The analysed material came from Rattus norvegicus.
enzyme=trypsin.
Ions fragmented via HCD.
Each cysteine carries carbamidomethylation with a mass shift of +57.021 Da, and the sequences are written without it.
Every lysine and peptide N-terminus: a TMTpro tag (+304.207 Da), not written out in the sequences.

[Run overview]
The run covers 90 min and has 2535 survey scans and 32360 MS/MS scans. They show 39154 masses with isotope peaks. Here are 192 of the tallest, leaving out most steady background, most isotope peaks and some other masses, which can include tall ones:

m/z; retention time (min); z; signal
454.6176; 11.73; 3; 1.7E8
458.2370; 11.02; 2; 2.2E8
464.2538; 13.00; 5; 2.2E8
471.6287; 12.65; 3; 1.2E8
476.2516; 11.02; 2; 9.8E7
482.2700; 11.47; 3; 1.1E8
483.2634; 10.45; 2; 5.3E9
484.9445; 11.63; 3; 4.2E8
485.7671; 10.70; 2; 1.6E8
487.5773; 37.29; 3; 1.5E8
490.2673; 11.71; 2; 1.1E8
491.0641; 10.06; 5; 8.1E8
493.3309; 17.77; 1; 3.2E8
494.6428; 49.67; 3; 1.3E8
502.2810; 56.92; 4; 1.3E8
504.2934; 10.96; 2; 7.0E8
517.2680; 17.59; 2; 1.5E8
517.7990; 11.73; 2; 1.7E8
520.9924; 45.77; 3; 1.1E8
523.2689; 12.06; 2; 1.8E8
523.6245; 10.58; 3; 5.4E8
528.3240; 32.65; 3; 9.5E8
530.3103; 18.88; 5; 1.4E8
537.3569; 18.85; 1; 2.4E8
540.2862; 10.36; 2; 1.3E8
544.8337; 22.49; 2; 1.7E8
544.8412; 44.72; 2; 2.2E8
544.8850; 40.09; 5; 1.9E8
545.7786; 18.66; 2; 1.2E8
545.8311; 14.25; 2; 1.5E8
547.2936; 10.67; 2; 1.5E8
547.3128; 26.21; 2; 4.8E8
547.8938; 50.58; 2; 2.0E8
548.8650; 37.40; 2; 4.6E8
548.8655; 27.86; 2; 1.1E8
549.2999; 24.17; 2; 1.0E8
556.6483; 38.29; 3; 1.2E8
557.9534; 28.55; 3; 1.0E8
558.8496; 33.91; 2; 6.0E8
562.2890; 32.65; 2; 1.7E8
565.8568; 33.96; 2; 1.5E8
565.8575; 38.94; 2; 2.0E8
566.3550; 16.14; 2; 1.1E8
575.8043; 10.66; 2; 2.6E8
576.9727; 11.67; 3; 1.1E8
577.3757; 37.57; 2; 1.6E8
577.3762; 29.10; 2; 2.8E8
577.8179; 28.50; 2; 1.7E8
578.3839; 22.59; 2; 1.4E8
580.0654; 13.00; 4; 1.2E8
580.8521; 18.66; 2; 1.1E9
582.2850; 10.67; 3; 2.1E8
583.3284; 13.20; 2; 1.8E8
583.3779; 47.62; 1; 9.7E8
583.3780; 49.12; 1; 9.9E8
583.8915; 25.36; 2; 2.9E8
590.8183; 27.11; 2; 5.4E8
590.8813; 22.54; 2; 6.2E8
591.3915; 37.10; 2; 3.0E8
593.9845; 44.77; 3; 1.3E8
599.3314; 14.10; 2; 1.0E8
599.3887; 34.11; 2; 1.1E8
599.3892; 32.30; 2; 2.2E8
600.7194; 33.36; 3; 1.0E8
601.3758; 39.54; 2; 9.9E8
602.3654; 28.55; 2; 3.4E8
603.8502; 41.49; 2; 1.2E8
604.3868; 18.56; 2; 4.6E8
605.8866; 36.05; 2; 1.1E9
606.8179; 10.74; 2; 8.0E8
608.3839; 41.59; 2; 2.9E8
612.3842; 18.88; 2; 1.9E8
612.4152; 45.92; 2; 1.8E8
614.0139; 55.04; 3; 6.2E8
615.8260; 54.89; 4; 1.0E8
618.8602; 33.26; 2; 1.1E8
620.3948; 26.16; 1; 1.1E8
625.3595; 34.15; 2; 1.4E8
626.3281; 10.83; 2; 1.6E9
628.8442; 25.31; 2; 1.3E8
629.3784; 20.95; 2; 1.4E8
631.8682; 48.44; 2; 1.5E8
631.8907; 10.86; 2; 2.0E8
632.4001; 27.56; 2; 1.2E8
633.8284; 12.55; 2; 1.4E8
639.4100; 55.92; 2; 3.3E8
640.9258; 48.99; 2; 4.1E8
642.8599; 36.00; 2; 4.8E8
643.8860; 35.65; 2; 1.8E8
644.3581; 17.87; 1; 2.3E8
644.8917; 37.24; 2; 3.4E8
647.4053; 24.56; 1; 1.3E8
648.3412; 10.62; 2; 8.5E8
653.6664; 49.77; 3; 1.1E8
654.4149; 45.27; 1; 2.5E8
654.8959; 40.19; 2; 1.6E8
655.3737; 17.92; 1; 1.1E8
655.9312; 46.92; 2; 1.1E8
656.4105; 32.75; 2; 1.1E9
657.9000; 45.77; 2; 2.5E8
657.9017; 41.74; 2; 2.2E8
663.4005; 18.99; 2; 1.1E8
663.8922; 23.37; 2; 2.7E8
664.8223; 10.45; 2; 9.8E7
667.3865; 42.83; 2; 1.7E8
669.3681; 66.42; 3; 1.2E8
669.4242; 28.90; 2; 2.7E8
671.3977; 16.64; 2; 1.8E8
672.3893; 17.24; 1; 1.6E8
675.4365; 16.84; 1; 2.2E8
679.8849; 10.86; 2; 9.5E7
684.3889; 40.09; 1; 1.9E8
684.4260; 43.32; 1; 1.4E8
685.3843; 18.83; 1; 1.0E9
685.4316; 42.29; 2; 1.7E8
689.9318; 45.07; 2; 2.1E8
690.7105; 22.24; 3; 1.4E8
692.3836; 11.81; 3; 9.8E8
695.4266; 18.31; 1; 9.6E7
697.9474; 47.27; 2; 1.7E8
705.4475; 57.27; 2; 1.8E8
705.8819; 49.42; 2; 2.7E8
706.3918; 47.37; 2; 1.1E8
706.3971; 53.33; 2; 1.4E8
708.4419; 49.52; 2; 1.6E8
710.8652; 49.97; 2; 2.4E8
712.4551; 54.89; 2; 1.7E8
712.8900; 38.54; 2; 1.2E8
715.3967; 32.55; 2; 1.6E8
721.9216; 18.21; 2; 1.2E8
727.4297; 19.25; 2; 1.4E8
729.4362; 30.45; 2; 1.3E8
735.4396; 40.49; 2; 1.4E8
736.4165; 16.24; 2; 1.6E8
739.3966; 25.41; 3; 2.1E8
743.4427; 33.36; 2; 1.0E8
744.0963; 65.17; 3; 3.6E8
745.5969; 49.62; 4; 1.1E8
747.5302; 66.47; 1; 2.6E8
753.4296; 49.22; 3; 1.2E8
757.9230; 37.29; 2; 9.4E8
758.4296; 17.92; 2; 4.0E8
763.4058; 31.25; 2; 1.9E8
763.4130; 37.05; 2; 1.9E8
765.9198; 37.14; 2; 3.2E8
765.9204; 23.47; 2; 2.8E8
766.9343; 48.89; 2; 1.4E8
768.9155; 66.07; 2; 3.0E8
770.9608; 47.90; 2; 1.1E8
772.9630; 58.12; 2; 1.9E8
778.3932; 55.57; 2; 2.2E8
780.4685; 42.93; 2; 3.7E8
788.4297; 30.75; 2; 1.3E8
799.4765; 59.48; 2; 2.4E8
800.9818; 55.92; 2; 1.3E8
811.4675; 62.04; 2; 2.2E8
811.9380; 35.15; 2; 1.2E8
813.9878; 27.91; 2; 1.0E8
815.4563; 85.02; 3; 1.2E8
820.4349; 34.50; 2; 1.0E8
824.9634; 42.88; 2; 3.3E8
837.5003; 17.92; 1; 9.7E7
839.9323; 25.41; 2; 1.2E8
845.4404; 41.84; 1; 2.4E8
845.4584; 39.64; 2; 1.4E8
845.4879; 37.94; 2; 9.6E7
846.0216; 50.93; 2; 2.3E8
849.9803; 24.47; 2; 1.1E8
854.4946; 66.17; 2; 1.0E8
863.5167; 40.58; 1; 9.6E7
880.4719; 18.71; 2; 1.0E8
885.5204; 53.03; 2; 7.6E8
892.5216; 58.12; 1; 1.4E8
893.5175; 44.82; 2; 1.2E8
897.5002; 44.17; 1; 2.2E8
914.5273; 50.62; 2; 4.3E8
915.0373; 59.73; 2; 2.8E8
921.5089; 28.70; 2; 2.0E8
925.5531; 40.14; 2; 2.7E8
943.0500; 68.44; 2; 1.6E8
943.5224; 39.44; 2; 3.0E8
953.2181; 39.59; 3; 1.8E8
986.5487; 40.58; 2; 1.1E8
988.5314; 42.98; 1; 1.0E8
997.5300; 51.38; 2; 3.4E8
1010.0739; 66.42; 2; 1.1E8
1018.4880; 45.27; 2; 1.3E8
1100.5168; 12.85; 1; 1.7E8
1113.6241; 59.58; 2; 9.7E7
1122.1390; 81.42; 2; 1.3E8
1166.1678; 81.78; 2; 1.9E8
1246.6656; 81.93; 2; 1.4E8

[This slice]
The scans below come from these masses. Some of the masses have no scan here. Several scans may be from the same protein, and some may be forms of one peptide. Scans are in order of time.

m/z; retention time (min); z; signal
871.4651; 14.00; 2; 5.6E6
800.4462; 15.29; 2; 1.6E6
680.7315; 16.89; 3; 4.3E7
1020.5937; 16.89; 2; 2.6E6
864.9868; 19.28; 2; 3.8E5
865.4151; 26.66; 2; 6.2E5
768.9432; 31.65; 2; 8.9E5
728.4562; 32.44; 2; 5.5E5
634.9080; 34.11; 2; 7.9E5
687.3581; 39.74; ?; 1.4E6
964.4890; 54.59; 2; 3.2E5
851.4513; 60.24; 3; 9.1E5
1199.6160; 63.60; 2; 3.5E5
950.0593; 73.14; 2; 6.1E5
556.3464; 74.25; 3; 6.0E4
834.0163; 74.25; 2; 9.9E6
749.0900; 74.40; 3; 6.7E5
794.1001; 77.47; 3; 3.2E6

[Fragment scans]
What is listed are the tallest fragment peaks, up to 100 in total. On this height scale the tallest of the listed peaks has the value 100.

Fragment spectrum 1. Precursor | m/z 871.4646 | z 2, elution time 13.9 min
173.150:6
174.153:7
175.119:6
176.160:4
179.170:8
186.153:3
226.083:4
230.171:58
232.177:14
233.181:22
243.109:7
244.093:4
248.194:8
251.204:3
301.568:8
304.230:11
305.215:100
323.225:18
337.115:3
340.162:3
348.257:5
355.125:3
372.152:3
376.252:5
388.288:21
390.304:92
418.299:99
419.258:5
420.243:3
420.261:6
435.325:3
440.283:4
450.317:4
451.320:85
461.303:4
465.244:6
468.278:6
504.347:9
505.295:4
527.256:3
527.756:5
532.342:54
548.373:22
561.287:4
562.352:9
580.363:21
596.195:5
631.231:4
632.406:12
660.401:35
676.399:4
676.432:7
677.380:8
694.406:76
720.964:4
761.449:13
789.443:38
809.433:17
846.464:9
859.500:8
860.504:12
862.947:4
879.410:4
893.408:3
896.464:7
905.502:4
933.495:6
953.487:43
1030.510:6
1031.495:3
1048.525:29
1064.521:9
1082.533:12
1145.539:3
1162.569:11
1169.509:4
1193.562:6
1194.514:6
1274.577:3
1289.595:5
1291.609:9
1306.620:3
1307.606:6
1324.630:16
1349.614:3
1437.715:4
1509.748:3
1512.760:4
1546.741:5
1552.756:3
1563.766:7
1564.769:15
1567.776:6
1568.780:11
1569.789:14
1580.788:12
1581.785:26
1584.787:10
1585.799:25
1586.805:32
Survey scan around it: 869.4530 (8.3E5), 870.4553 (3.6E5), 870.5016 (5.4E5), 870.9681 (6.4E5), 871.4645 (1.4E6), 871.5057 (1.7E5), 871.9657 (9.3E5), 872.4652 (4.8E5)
Assigned peaks: 451.320 [y_1 +K], 580.363 [y_2 +E], 694.406 [y_3 +N], 809.433 [y_4 +D], 896.464 [y_5 +S], 953.487 [y_6 +G], 1082.533 [y_7 +E], 1324.630 [y_9 +NQ], 418.299 [b_1 +I], 532.342 [b_2 +N], 660.401 [b_3 +Q], 789.443 [b_4 +E], 846.464 [b_5 +G], 933.495 [b_6 +S], 1048.525 [b_7 +D], 1162.569 [b_8 +N], 1291.609 [b_9 +E], 562.352 [y_2-H2O], 676.399 [y_3-H2O], 677.380 [y_3-NH3], 1064.521 [y_7-H2O], 1193.562 [y_8-NH3], 1306.620 [y_9-H2O], 1307.606 [y_9-NH3], 1030.510 [b_7-H2O], 1031.495 [b_7-NH3], 1145.539 [b_8-NH3], 1274.577 [b_9-NH3], 390.304 [a_1], 504.347 [a_2], 632.406 [a_3], 761.449 [a_4], 905.502 [a_6], 862.947 [parent-NH3 2+], 226.083 [int NE-H2O], 243.109 [int NQ], 244.093 [int NE], 372.152 [int NQE], 305.215 [intact tag]
Peptide call: INQEGSDNEK
Match probability: 0.99

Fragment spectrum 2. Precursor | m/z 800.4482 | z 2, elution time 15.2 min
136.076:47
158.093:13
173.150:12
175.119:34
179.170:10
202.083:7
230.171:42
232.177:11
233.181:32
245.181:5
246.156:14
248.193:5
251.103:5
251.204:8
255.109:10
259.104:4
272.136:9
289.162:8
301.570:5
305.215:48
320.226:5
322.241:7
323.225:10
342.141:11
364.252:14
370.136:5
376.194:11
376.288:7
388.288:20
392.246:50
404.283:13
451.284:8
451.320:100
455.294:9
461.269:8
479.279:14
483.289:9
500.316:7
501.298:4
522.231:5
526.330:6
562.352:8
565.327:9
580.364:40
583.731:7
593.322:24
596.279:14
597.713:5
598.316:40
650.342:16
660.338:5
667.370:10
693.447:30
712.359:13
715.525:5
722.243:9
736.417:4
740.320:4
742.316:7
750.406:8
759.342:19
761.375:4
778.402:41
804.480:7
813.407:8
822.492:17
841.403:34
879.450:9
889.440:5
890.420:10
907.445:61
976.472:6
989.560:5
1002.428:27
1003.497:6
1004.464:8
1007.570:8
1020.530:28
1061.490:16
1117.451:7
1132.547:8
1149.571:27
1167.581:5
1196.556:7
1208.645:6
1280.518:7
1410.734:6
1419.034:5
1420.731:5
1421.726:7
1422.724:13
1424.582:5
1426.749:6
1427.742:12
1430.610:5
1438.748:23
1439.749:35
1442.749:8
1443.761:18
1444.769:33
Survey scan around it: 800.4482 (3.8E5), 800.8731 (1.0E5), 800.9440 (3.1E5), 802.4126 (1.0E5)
Assigned peaks: 451.320 [y_1 +K], 580.364 [y_2 +E], 693.447 [y_3 +L], 822.492 [y_4 +E], 1007.570 [y_6 +GQ], 1208.645 [y_8 +SN], 392.246 [b_1 +S], 479.279 [b_2 +S], 593.322 [b_3 +N], 650.342 [b_4 +G], 778.402 [b_5 +Q], 907.445 [b_6 +E], 1020.530 [b_7 +L], 1149.571 [b_8 +E], 562.352 [y_2-H2O], 804.480 [y_4-H2O], 989.560 [y_6-H2O], 461.269 [b_2-H2O], 761.375 [b_5-NH3], 889.440 [b_6-H2O], 890.420 [b_6-NH3], 1003.497 [b_7-NH3], 1132.547 [b_8-NH3], 364.252 [a_1], 451.284 [a_2], 565.327 [a_3], 750.406 [a_5], 879.450 [a_6], 259.104 [int SNG], 305.215 [intact tag]
Peptide call: SSNGQELEK
Match probability: 0.99

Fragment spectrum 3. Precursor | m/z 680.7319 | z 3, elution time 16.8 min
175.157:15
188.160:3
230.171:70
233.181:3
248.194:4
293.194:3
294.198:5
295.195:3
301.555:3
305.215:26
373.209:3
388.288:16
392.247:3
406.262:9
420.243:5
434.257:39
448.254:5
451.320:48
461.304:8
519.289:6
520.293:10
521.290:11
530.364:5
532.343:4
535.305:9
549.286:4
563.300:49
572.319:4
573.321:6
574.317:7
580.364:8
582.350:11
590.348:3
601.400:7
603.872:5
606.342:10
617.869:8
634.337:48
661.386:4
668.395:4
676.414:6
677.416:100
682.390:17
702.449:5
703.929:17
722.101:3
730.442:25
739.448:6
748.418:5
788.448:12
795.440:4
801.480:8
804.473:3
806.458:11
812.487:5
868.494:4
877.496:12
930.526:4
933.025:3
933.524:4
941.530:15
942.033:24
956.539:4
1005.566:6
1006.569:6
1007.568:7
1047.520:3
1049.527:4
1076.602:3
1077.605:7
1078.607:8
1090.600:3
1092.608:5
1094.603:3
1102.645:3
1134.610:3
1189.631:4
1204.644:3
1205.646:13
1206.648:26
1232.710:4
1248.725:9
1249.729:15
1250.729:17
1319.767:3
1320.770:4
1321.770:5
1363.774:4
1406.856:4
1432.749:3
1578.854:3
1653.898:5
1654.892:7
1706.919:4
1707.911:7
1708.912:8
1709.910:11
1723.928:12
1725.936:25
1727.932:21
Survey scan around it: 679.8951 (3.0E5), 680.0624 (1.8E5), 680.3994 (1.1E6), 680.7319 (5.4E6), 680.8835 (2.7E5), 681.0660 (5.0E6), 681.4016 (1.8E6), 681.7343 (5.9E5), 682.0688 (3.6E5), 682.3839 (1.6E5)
Assigned peaks: 451.320 [y_1 +K], 580.364 [y_2 +E], 677.416 [y_3 +P], 806.458 [y_4 +E], 877.496 [y_5 +A], 1406.856 [y_7 +PK], 703.929 [y_7 2+], 739.448 [y_8 2+ +A], 434.257 [b_1 +E], 563.300 [b_2 +E], 634.337 [b_3 +A], 582.350 [b_5 2+ +PK], 617.869 [b_6 2+ +A], 1363.774 [b_7 +E], 682.390 [b_7 2+], 795.440 [b_9 2+ +PE], 788.448 [y_4-H2O], 730.442 [y_8-H2O 2+], 406.262 [a_1], 535.305 [a_2], 606.342 [a_3], 530.364 [int PK], 601.400 [int APK], 956.539 [int PKAEPE], 305.215 [intact tag]
Peptide call: EEAPKAEPEK
Match probability: 0.99

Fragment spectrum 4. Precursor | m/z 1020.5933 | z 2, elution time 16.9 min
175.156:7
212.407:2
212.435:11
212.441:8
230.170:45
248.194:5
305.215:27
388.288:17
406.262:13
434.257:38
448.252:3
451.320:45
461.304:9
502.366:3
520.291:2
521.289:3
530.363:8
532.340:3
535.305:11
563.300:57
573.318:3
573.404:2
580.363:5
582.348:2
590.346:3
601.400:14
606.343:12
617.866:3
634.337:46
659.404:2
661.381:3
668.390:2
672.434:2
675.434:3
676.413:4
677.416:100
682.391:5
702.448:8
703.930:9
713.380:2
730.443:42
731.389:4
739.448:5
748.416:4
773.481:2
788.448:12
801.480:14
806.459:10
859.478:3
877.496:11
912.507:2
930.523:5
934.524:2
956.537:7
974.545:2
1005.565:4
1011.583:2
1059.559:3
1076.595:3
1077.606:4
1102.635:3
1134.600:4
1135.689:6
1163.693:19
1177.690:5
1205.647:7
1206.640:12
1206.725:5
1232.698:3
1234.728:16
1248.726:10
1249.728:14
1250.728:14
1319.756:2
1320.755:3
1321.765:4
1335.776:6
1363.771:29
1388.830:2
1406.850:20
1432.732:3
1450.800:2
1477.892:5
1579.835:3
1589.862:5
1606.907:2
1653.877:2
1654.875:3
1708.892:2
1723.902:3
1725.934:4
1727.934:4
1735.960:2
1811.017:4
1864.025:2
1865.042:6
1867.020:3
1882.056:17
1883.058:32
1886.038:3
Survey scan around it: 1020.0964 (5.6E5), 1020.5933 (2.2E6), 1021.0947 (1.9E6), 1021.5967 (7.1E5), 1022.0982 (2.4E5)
Same neutral mass as scan 3, at another charge and at about the same time. Shared peaks include scan 3's y_1, y_2, y_3, y_4, y_5, y_7, y_7 2+ and y_8 2+.
Assigned peaks: 451.320 [y_1 +K], 580.363 [y_2 +E], 677.416 [y_3 +P], 806.459 [y_4 +E], 877.496 [y_5 +A], 1406.850 [y_7 +PK], 703.930 [y_7 2+], 1477.892 [y_8 +A], 739.448 [y_8 2+], 434.257 [b_1 +E], 563.300 [b_2 +E], 634.337 [b_3 +A], 731.389 [b_4 +P], 1163.693 [b_5 +K], 582.348 [b_5 2+], 1234.728 [b_6 +A], 617.866 [b_6 2+], 1363.771 [b_7 +E], 682.391 [b_7 2+], 1589.862 [b_9 +PE], 659.404 [y_3-H2O], 788.448 [y_4-H2O], 859.478 [y_5-H2O], 1388.830 [y_7-H2O], 730.443 [y_8-H2O 2+], 713.380 [b_4-H2O], 406.262 [a_1], 535.305 [a_2], 606.343 [a_3], 1335.776 [a_7], 1011.583 [parent-H2O 2+], 502.366 [int PK-CO], 530.363 [int PK], 601.400 [int APK], 672.434 [int APKA], 956.537 [int PKAEPE], 305.215 [intact tag]
Peptide call: EEAPKAEPEK
Match probability: 0.99

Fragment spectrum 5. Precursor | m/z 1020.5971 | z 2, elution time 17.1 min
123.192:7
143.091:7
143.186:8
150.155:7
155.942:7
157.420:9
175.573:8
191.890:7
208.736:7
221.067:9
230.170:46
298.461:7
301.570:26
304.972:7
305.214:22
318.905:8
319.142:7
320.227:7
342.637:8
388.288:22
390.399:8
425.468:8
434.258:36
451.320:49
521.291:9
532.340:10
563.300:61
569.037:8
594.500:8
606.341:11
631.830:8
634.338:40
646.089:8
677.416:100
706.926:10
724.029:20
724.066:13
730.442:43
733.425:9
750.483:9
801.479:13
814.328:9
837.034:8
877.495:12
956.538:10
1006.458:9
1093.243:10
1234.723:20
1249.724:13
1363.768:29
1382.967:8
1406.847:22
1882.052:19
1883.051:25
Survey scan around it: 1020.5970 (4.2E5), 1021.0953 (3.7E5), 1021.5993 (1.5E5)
The same neutral mass as scan 3, at another charge and at about the same time. The peaks in common include scan 3's b_1, b_2, b_3, b_7, y_1, y_3, y_5 and y_7.
Assigned peaks: 451.320 [y_1 +K], 677.416 [y_3 +PE], 877.495 [y_5 +AE], 1406.847 [y_7 +PK], 434.258 [b_1 +E], 563.300 [b_2 +E], 634.338 [b_3 +A], 1234.723 [b_6 +PKA], 1363.768 [b_7 +E], 730.442 [y_8-H2O 2+], 606.341 [a_3], 956.538 [int PKAEPE], 305.214 [intact tag]
Peptide call: EEAPKAEPEK
Match probability: 0.99

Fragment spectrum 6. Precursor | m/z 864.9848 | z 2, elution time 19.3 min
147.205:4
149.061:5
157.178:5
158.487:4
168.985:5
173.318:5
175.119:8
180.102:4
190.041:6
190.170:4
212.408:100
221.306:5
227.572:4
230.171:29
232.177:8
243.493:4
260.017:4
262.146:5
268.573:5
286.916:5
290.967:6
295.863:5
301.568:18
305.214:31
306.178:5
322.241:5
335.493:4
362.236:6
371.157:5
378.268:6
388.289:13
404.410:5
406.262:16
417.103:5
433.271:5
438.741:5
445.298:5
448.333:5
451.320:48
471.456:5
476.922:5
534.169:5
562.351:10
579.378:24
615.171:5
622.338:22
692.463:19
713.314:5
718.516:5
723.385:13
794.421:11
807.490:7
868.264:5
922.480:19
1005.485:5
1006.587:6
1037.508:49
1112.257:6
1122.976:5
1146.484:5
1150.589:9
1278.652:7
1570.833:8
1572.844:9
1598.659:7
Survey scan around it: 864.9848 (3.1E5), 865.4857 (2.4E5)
Assigned peaks: 451.320 [y_1 +K], 579.378 [y_2 +Q], 692.463 [y_3 +I], 807.490 [y_4 +D], 1006.587 [y_6 +AQ], 406.262 [b_1 +T], 622.338 [b_3 +SE], 723.385 [b_4 +T], 794.421 [b_5 +A], 922.480 [b_6 +Q], 1037.508 [b_7 +D], 1150.589 [b_8 +I], 1278.652 [b_9 +Q], 562.351 [y_2-NH3], 378.268 [a_1], 305.214 [intact tag]
Peptide call: TSETAQDIQK
Match probability: 0.99

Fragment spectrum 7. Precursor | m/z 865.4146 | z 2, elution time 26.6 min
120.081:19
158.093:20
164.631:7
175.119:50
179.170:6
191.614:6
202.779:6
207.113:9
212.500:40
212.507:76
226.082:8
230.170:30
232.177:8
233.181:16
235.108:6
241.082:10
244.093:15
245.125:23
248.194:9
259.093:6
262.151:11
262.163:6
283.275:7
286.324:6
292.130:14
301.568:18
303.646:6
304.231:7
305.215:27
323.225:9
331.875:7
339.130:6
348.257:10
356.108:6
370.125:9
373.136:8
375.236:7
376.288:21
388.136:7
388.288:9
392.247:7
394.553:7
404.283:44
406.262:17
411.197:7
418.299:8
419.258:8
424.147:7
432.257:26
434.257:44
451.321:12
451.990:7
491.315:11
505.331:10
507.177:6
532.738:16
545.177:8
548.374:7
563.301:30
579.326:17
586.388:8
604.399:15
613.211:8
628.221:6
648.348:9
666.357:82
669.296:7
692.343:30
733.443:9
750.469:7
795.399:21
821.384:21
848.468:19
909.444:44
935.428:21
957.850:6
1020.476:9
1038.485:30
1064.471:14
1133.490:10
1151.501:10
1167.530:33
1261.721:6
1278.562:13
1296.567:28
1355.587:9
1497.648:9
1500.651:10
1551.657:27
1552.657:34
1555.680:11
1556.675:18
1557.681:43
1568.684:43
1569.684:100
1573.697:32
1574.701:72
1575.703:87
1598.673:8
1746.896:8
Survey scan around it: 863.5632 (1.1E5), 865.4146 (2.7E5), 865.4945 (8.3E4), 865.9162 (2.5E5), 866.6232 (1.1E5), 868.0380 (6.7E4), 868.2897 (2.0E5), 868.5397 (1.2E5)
Assigned peaks: 175.119 [y_1 +R], 262.151 [y_2 +S], 375.236 [y_3 +L], 432.257 [y_4 +G], 579.326 [y_5 +F], 666.357 [y_6 +S], 795.399 [y_7 +E], 909.444 [y_8 +N], 1038.485 [y_9 +E], 1167.530 [y_10 +E], 1296.567 [y_11 +E], 434.257 [b_1 +E], 563.301 [b_2 +E], 692.343 [b_3 +E], 821.384 [b_4 +E], 935.428 [b_5 +N], 1064.471 [b_6 +E], 1151.501 [b_7 +S], 1355.587 [b_9 +FG], 158.093 [y_1-NH3], 245.125 [y_2-NH3], 648.348 [y_6-H2O], 1020.476 [y_9-H2O], 1278.562 [y_11-H2O], 1133.490 [b_7-H2O], 406.262 [a_1], 292.130 [int SFG], 370.125 [int EEE-H2O], 373.136 [int EEN], 388.136 [int EEE], 120.081 [F immonium], 305.215 [intact tag]
Peptide call: EEEENESFGLSR
Match probability: 0.99

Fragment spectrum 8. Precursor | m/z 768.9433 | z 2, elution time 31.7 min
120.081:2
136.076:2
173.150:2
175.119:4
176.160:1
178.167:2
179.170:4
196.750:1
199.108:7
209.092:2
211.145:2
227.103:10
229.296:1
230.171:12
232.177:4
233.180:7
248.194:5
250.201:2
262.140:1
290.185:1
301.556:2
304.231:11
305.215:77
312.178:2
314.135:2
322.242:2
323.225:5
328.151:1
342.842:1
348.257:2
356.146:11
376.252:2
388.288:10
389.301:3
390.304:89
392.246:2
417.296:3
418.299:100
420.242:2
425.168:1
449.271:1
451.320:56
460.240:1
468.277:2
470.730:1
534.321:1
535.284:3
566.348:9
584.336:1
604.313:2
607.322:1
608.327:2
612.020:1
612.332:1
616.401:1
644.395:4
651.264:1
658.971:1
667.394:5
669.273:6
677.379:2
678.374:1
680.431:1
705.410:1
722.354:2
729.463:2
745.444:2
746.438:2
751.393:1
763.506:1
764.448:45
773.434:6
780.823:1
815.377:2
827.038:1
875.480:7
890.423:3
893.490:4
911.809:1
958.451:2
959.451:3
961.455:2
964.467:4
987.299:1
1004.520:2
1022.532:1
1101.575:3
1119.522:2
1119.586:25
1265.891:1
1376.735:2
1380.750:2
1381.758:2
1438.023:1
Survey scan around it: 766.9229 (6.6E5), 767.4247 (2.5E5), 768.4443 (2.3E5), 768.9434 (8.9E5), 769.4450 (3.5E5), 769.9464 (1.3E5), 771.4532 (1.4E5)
Assigned peaks: 451.320 [y_1 +K], 566.348 [y_2 +D], 667.394 [y_3 +T], 764.448 [y_4 +P], 893.490 [y_5 +E], 1022.532 [y_6 +E], 1119.586 [y_7 +P], 418.299 [b_1 +I], 644.395 [b_3 +PE], 773.434 [b_4 +E], 746.438 [y_4-H2O], 875.480 [y_5-H2O], 1004.520 [y_6-H2O], 1101.575 [y_7-H2O], 390.304 [a_1], 616.401 [a_3], 745.444 [a_4], 199.108 [int PT], 209.092 [int PE-H2O], 227.103 [int PE], 314.135 [int PTD], 328.151 [int EPT], 356.146 [int PEE], 669.273 [int PEEPTD], 305.215 [intact tag]
Peptide call: IPEEPTDK
Match probability: 0.99

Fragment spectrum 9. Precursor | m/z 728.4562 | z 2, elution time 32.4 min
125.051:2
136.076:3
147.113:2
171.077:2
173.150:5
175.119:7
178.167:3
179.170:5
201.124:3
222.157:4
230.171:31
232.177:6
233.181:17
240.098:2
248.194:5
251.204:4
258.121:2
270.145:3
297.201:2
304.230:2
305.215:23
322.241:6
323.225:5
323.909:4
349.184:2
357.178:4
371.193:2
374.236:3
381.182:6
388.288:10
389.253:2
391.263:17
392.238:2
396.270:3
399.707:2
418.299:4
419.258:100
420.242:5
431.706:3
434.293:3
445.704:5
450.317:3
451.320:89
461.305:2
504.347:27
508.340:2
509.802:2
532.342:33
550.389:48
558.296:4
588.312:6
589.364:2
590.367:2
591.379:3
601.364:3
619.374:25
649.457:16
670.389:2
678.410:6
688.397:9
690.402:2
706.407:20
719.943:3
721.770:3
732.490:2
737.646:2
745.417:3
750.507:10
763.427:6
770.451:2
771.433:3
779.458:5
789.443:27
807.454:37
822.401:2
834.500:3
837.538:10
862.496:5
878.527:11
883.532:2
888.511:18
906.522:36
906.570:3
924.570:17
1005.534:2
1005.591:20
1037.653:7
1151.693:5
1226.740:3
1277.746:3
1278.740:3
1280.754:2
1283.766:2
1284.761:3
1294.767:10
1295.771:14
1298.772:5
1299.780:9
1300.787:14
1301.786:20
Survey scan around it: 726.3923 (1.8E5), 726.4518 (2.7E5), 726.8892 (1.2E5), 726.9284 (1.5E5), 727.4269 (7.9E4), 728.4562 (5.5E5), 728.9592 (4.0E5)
Assigned peaks: 451.320 [y_1 +K], 550.389 [y_2 +V], 649.457 [y_3 +V], 750.507 [y_4 +T], 837.538 [y_5 +S], 924.570 [y_6 +S], 1037.653 [y_7 +I], 419.258 [b_1 +N], 532.342 [b_2 +I], 619.374 [b_3 +S], 706.407 [b_4 +S], 807.454 [b_5 +T], 906.522 [b_6 +V], 1005.591 [b_7 +V], 434.293 [y_1-NH3], 732.490 [y_4-H2O], 601.364 [b_3-H2O], 688.397 [b_4-H2O], 789.443 [b_5-H2O], 888.511 [b_6-H2O], 391.263 [a_1], 504.347 [a_2], 591.379 [a_3], 678.410 [a_4], 779.458 [a_5], 878.527 [a_6], 719.943 [parent-NH3 2+], 201.124 [int IS], 305.215 [intact tag]
Peptide call: NISSTVVK
Match probability: 0.99

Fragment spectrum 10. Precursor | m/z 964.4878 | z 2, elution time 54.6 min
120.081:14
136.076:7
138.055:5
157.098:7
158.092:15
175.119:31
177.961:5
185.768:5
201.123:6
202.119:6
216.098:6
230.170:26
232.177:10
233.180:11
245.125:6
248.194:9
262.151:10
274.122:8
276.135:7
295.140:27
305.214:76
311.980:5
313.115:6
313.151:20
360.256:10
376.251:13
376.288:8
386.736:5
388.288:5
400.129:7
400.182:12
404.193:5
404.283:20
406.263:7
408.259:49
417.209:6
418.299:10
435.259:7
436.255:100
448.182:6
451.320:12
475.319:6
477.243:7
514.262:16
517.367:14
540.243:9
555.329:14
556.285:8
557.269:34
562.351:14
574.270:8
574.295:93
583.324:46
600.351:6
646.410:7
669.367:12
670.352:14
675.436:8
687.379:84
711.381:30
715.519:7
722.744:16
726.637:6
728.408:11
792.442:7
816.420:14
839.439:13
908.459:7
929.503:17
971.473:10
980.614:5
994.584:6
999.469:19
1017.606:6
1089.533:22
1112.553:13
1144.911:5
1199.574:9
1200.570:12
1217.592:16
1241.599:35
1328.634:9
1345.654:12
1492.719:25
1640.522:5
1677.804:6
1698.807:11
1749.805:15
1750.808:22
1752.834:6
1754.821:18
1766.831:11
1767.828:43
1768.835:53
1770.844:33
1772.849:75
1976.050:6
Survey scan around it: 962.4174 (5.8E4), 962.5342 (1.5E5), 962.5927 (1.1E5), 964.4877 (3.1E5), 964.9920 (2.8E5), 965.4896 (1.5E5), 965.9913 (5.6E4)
Assigned peaks: 175.119 [y_1 +R], 262.151 [y_2 +S], 477.243 [y_4 +SQ], 574.295 [y_5 +P], 687.379 [y_6 +L], 816.420 [y_7 +E], 929.503 [y_8 +L], 1089.533 [y_9 +C], 1217.592 [y_10 +Q], 1345.654 [y_11 +Q], 1492.719 [y_12 +F], 436.255 [b_1 +M], 583.324 [b_2 +F], 711.381 [b_3 +Q], 839.439 [b_4 +Q], 999.469 [b_5 +C], 1112.553 [b_6 +L], 1241.599 [b_7 +E], 158.092 [y_1-NH3], 245.125 [y_2-NH3], 556.285 [y_5-H2O], 557.269 [y_5-NH3], 669.367 [y_6-H2O], 670.352 [y_6-NH3], 1199.574 [y_10-H2O], 1200.570 [y_10-NH3], 1328.634 [y_11-NH3], 408.259 [a_1], 555.329 [a_2], 971.473 [a_5], 216.098 [int SQ], 274.122 [int CL], 276.135 [int FQ], 295.140 [int PSQ-H2O], 313.151 [int PSQ], 400.182 [int PSQS], 404.193 [int FQQ], 120.081 [F immonium], 305.214 [intact tag]
Peptide call: MFQQCLELPSQSR
Match probability: 0.99

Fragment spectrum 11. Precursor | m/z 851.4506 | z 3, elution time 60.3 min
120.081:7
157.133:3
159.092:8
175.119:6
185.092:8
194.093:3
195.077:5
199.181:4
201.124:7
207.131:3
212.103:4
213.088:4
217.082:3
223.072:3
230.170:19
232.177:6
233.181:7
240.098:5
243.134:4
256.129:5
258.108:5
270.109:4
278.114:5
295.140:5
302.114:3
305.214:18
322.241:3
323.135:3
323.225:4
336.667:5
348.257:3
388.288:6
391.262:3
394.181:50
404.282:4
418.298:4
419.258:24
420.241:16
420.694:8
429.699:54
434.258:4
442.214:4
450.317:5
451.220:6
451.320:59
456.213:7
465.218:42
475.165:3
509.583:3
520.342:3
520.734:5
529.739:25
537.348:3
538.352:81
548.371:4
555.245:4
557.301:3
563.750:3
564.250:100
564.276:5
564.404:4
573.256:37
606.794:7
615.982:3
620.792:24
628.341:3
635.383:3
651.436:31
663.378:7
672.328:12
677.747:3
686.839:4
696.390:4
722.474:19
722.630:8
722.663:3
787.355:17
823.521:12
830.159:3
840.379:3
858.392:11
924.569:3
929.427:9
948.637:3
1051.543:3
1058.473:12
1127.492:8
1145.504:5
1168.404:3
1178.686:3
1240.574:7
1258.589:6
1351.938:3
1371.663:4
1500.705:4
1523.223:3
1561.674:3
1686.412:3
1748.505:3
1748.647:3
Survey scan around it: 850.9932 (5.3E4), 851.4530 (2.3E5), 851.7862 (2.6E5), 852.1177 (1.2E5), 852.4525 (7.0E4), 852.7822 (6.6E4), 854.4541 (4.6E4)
Assigned peaks: 451.320 [y_1 +K], 538.352 [y_2 +S], 651.436 [y_3 +L], 722.474 [y_4 +A], 823.521 [y_5 +T], 924.569 [y_6 +T], 420.241 [b_1 +D], 557.301 [b_2 +H], 672.328 [b_3 +D], 336.667 [b_3 2+], 787.355 [b_4 +D], 394.181 [b_4 2+], 858.392 [b_5 +A], 429.699 [b_5 2+], 929.427 [b_6 +A], 465.218 [b_6 2+], 1058.473 [b_7 +E], 529.739 [b_7 2+], 1145.504 [b_8 +S], 573.256 [b_8 2+], 1258.589 [b_9 +L], 1371.663 [b_10 +I], 1500.705 [b_11 +E], 520.342 [y_2-H2O], 840.379 [b_5-H2O], 420.694 [b_5-H2O 2+], 456.213 [b_6-H2O 2+], 520.734 [b_7-H2O 2+], 1127.492 [b_8-H2O], 564.250 [b_8-H2O 2+], 1240.574 [b_9-H2O], 620.792 [b_9-H2O 2+], 201.124 [int SL], 217.082 [int ES], 240.098 [int EQ-H2O], 243.134 [int IE], 258.108 [int EQ], 305.214 [intact tag]
Peptide call: DHDDAAESLIEQTTALSK
Match probability: 0.99

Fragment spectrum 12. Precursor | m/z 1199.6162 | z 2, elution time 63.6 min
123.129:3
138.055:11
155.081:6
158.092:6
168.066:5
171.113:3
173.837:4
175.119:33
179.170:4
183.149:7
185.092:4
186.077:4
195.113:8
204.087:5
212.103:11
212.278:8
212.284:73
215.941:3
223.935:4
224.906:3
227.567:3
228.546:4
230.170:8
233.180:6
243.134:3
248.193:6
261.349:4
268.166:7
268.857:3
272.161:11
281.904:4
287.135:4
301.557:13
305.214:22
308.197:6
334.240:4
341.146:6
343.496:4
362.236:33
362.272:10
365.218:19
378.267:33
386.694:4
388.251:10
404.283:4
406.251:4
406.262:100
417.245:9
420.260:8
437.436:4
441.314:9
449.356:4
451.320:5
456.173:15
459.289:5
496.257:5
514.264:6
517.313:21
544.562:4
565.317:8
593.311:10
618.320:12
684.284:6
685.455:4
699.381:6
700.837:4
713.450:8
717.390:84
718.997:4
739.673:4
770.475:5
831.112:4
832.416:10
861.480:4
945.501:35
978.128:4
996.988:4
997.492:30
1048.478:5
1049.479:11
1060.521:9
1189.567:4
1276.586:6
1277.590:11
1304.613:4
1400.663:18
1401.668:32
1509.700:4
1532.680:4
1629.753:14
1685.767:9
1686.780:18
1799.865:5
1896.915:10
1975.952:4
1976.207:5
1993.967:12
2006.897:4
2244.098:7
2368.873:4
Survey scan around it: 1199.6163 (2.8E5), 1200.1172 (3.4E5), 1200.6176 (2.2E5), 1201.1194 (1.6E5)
Assigned peaks: 175.119 [y_1 +R], 417.245 [y_3 +LE], 618.320 [y_5 +SN], 717.390 [y_6 +V], 832.416 [y_7 +D], 945.501 [y_8 +I], 1060.521 [y_9 +D], 1189.567 [y_10 +E], 1400.663 [y_12 +PN], 700.837 [y_12 2+], 1685.767 [y_15 +GPM], 996.988 [y_18 2+ +PPL], 406.262 [b_1 +T], 713.450 [b_4 +PPL], 770.475 [b_5 +G], 158.092 [y_1-NH3], 287.135 [y_2-NH3], 514.264 [y_4-NH3], 699.381 [y_6-H2O], 1975.952 [y_18-NH3], 378.267 [a_1], 685.455 [a_4], 268.166 [int PLG], 308.197 [int PPL], 341.146 [int PNE], 365.218 [int PPLG], 456.173 [int PNED], 496.257 [int PLGPM], 593.311 [int PPLGPM], 684.284 [int PNEDID], 305.214 [intact tag]
Peptide call: TPPLGPMPNEDIDVSNLER
Match probability: 0.99

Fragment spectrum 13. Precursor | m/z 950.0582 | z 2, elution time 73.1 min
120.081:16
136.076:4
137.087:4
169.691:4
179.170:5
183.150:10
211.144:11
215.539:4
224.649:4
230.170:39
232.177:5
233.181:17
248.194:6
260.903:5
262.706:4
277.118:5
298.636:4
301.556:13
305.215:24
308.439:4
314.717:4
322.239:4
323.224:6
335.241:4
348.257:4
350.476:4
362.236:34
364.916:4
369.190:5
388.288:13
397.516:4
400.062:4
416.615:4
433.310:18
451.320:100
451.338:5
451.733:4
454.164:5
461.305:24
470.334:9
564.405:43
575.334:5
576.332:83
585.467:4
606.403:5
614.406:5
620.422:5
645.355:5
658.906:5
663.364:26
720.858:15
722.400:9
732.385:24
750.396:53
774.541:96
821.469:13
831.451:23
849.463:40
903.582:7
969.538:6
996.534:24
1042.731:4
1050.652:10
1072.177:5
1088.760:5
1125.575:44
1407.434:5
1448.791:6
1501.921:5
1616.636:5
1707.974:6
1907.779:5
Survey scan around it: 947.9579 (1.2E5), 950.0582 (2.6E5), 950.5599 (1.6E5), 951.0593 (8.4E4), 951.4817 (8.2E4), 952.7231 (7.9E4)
Assigned peaks: 451.320 [y_1 +K], 564.405 [y_2 +L], 774.541 [y_4 +PL], 903.582 [y_5 +E], 1050.652 [y_6 +F], 362.236 [b_1 +G], 461.305 [b_2 +V], 576.332 [b_3 +D], 663.364 [b_4 +S], 750.396 [b_5 +S], 849.463 [b_6 +V], 996.534 [b_7 +F], 1125.575 [b_8 +E], 1448.791 [b_11 +PLL], 645.355 [b_4-H2O], 732.385 [b_5-H2O], 831.451 [b_6-H2O], 433.310 [a_2], 722.400 [a_5], 821.469 [a_6], 183.150 [int PL-CO], 211.144 [int PL], 277.118 [int FE], 120.081 [F immonium], 305.215 [intact tag]
Peptide call: GVDSSVFEPLLK
Match probability: 0.99

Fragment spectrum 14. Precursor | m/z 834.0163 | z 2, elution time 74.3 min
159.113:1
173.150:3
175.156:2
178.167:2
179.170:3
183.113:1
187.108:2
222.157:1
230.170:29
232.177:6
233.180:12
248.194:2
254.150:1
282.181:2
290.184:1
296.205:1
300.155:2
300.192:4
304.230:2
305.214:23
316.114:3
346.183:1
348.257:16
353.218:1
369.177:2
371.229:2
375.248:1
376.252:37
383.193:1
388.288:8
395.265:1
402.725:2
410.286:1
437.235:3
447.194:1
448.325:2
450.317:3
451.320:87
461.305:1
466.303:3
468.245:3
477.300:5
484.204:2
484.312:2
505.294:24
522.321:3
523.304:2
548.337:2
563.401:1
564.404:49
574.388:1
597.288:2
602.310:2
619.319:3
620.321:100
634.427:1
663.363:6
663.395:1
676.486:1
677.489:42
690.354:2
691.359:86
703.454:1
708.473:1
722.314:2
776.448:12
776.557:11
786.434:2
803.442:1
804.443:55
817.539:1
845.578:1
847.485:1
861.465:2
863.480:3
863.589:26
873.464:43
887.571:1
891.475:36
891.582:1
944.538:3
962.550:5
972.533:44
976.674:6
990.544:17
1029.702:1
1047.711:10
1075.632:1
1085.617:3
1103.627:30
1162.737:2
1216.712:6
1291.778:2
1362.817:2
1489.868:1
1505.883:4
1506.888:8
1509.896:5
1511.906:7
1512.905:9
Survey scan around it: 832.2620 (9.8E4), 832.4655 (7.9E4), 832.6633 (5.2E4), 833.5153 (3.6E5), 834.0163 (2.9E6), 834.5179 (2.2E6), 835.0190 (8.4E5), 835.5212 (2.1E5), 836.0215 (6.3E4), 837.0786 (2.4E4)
Assigned peaks: 451.320 [y_1 +K], 564.404 [y_2 +L], 677.489 [y_3 +L], 776.557 [y_4 +V], 863.589 [y_5 +S], 976.674 [y_6 +I], 1047.711 [y_7 +A], 1162.737 [y_8 +D], 1291.778 [y_9 +E], 376.252 [b_1 +A], 505.294 [b_2 +E], 620.321 [b_3 +D], 691.359 [b_4 +A], 804.443 [b_5 +I], 891.475 [b_6 +S], 990.544 [b_7 +V], 1103.627 [b_8 +L], 1216.712 [b_9 +L], 845.578 [y_5-H2O], 1029.702 [y_7-H2O], 602.310 [b_3-H2O], 786.434 [b_5-H2O], 873.464 [b_6-H2O], 972.533 [b_7-H2O], 1085.617 [b_8-H2O], 348.257 [a_1], 477.300 [a_2], 663.363 [a_4], 776.448 [a_5], 863.480 [a_6], 962.550 [a_7], 1075.632 [a_8], 159.113 [int SV-CO], 187.108 [int SV], 282.181 [int ISV-H2O], 300.155 [int DAI], 300.192 [int ISV], 316.114 [int EDA], 371.229 [int AISV], 305.214 [intact tag]
Peptide call: AEDAISVLLK
Match probability: 0.99

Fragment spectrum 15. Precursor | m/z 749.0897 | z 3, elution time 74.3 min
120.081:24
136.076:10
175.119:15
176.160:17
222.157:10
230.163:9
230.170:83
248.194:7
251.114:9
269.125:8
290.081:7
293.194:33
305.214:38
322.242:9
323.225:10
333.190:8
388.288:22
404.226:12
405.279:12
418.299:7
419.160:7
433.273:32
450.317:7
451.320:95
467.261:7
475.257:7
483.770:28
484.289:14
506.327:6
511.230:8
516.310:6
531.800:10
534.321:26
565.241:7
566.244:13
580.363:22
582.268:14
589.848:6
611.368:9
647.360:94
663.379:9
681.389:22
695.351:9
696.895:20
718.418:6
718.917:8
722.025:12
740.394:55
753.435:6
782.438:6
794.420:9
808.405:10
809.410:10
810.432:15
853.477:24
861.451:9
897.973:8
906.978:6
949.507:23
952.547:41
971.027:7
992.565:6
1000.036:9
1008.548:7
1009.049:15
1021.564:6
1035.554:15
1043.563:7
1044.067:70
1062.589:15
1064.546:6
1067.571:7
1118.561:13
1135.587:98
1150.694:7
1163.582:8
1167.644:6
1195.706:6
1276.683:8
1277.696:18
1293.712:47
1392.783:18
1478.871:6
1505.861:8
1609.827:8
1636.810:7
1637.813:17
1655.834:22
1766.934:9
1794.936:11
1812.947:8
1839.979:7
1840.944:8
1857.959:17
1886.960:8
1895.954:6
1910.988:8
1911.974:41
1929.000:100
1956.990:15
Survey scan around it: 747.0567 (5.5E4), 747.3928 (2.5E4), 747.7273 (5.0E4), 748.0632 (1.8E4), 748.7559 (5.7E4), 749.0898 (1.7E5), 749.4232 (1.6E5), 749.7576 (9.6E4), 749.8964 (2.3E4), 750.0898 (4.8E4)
Assigned peaks: 451.320 [y_1 +K], 580.363 [y_2 +E], 740.394 [y_3 +C], 853.477 [y_4 +I], 952.547 [y_5 +V], 1067.571 [y_6 +D], 718.418 [y_9 2+ +RLV], 433.273 [b_1 +Q], 534.321 [b_2 +T], 681.389 [b_3 +F], 810.432 [b_4 +E], 483.770 [b_5 2+ +R], 589.848 [b_7 2+ +LV], 1293.712 [b_8 +D], 647.360 [b_8 2+], 1392.783 [b_9 +V], 696.895 [b_9 2+], 1505.861 [b_10 +I], 753.435 [b_10 2+], 1794.936 [b_12 +CE], 897.973 [b_12 2+], 516.310 [b_2-H2O], 663.379 [b_3-H2O], 949.507 [b_5-NH3], 475.257 [b_5-NH3 2+], 1062.589 [b_6-NH3], 531.800 [b_6-NH3 2+], 1276.683 [b_8-NH3], 405.279 [a_1], 506.327 [a_2], 782.438 [a_4], 1766.934 [a_12], 484.289 [int RLVD], 120.081 [F immonium], 305.214 [intact tag], 718.917 [y_9 2+ isotope]
Peptide call: QTFERLVDVICEK
Match probability: 0.99

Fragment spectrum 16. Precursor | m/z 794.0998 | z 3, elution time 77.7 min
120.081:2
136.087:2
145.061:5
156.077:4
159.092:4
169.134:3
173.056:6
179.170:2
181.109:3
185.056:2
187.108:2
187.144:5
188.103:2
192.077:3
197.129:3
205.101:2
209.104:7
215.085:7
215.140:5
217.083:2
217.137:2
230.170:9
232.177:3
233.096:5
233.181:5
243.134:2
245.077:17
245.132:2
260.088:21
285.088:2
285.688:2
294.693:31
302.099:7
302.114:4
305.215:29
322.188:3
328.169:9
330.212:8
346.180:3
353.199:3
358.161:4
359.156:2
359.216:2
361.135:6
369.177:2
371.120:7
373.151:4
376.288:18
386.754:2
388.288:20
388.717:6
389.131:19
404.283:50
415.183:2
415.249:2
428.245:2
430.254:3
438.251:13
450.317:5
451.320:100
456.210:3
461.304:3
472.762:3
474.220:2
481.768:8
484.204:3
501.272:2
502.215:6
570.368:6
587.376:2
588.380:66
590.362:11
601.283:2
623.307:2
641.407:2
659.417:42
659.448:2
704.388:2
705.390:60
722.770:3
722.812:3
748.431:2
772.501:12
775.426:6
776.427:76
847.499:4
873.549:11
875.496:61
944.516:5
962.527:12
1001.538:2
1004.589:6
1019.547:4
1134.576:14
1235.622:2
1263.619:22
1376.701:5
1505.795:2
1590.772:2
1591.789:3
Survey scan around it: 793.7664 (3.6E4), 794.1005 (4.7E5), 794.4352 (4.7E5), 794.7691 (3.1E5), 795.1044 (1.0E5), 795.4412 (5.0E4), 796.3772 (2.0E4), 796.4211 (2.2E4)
Assigned peaks: 451.320 [y_1 +K], 588.380 [y_2 +H], 294.693 [y_2 2+], 659.417 [y_3 +A], 330.212 [y_3 2+], 772.501 [y_4 +L], 386.754 [y_4 2+], 873.549 [y_5 +T], 1004.589 [y_6 +M], 1505.795 [y_11], 404.283 [b_1 +V], 590.362 [b_2 +W], 705.390 [b_3 +D], 776.427 [b_4 +A], 875.496 [b_5 +V], 962.527 [b_6 +S], 1019.547 [b_7 +G], 1134.576 [b_8 +D], 1263.619 [b_9 +E], 1376.701 [b_10 +L], 570.368 [y_2-H2O], 641.407 [y_3-H2O], 944.516 [b_6-H2O], 1001.538 [b_7-H2O], 1590.772 [b_12-H2O], 376.288 [a_1], 748.431 [a_4], 847.499 [a_5], 1235.622 [a_9], 145.061 [int SG], 173.056 [int GD], 181.109 [int AH-CO], 187.108 [int VS], 187.144 [int TL-CO], 197.129 [int TL-H2O], 205.101 [int MT-CO], 209.104 [int AH], 215.085 [int MT-H2O], 215.140 [int TL], 217.083 [int DE-CO], 217.137 [int LM-CO], 233.096 [int MT], 243.134 [int EL], 245.077 [int DE], 245.132 [int LM], 260.088 [int SGD], 302.099 [int GDE], 302.114 [int WD], 322.188 [int LAH], 328.169 [int LMT-H2O], 346.180 [int LMT], 358.161 [int DEL], 359.156 [int VSGD], 373.151 [int WDA], 389.131 [int SGDE], 415.183 [int GDEL], 159.092 [W immonium], 305.215 [intact tag], 1591.789 [b_12-H2O isotope]
Peptide call: VWDAVSGDELMTLAHK
Match probability: 0.99

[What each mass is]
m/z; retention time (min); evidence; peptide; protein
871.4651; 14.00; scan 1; INQEGSDNEK; Hook3
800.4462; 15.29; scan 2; SSNGQELEK; Huwe1
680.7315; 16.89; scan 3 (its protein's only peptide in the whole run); EEAPKAEPEK; Basp1 (rests on one peptide)
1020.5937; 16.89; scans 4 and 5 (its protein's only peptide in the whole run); EEAPKAEPEK; Basp1 (rests on one peptide)
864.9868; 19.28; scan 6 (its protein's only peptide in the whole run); TSETAQDIQK; Plekhg1 (rests on one peptide)
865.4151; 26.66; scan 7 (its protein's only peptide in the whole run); EEEENESFGLSR; Nexn (rests on one peptide)
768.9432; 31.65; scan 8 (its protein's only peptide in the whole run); IPEEPTDK; Mlip (rests on one peptide)
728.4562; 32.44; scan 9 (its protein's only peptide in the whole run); NISSTVVK; Hspa14 (rests on one peptide)
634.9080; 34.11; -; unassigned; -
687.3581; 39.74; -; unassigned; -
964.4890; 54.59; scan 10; MFQQCLELPSQSR; Nckap1
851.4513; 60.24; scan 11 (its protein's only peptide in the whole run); DHDDAAESLIEQTTALSK; Fgfr1op2 (rests on one peptide)
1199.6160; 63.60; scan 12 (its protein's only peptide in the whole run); TPPLGPMPNEDIDVSNLER; Mrpl38 (rests on one peptide)
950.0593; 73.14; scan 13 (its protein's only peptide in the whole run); GVDSSVFEPLLK; Oaf (rests on one peptide)
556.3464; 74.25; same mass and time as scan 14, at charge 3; AEDAISVLLK; Hook3
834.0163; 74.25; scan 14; AEDAISVLLK; Hook3
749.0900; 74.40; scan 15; QTFERLVDVICEK; Rab3a
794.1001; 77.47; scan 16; VWDAVSGDELMTLAHK; Strap

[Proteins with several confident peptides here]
- Scans 1 and 14: 2 peptides of Hook microtubule-tethering protein 3 (Hook3, A0A8I6AQA0). These scans cover residues 479-488 and 538-547 of its 720 residues.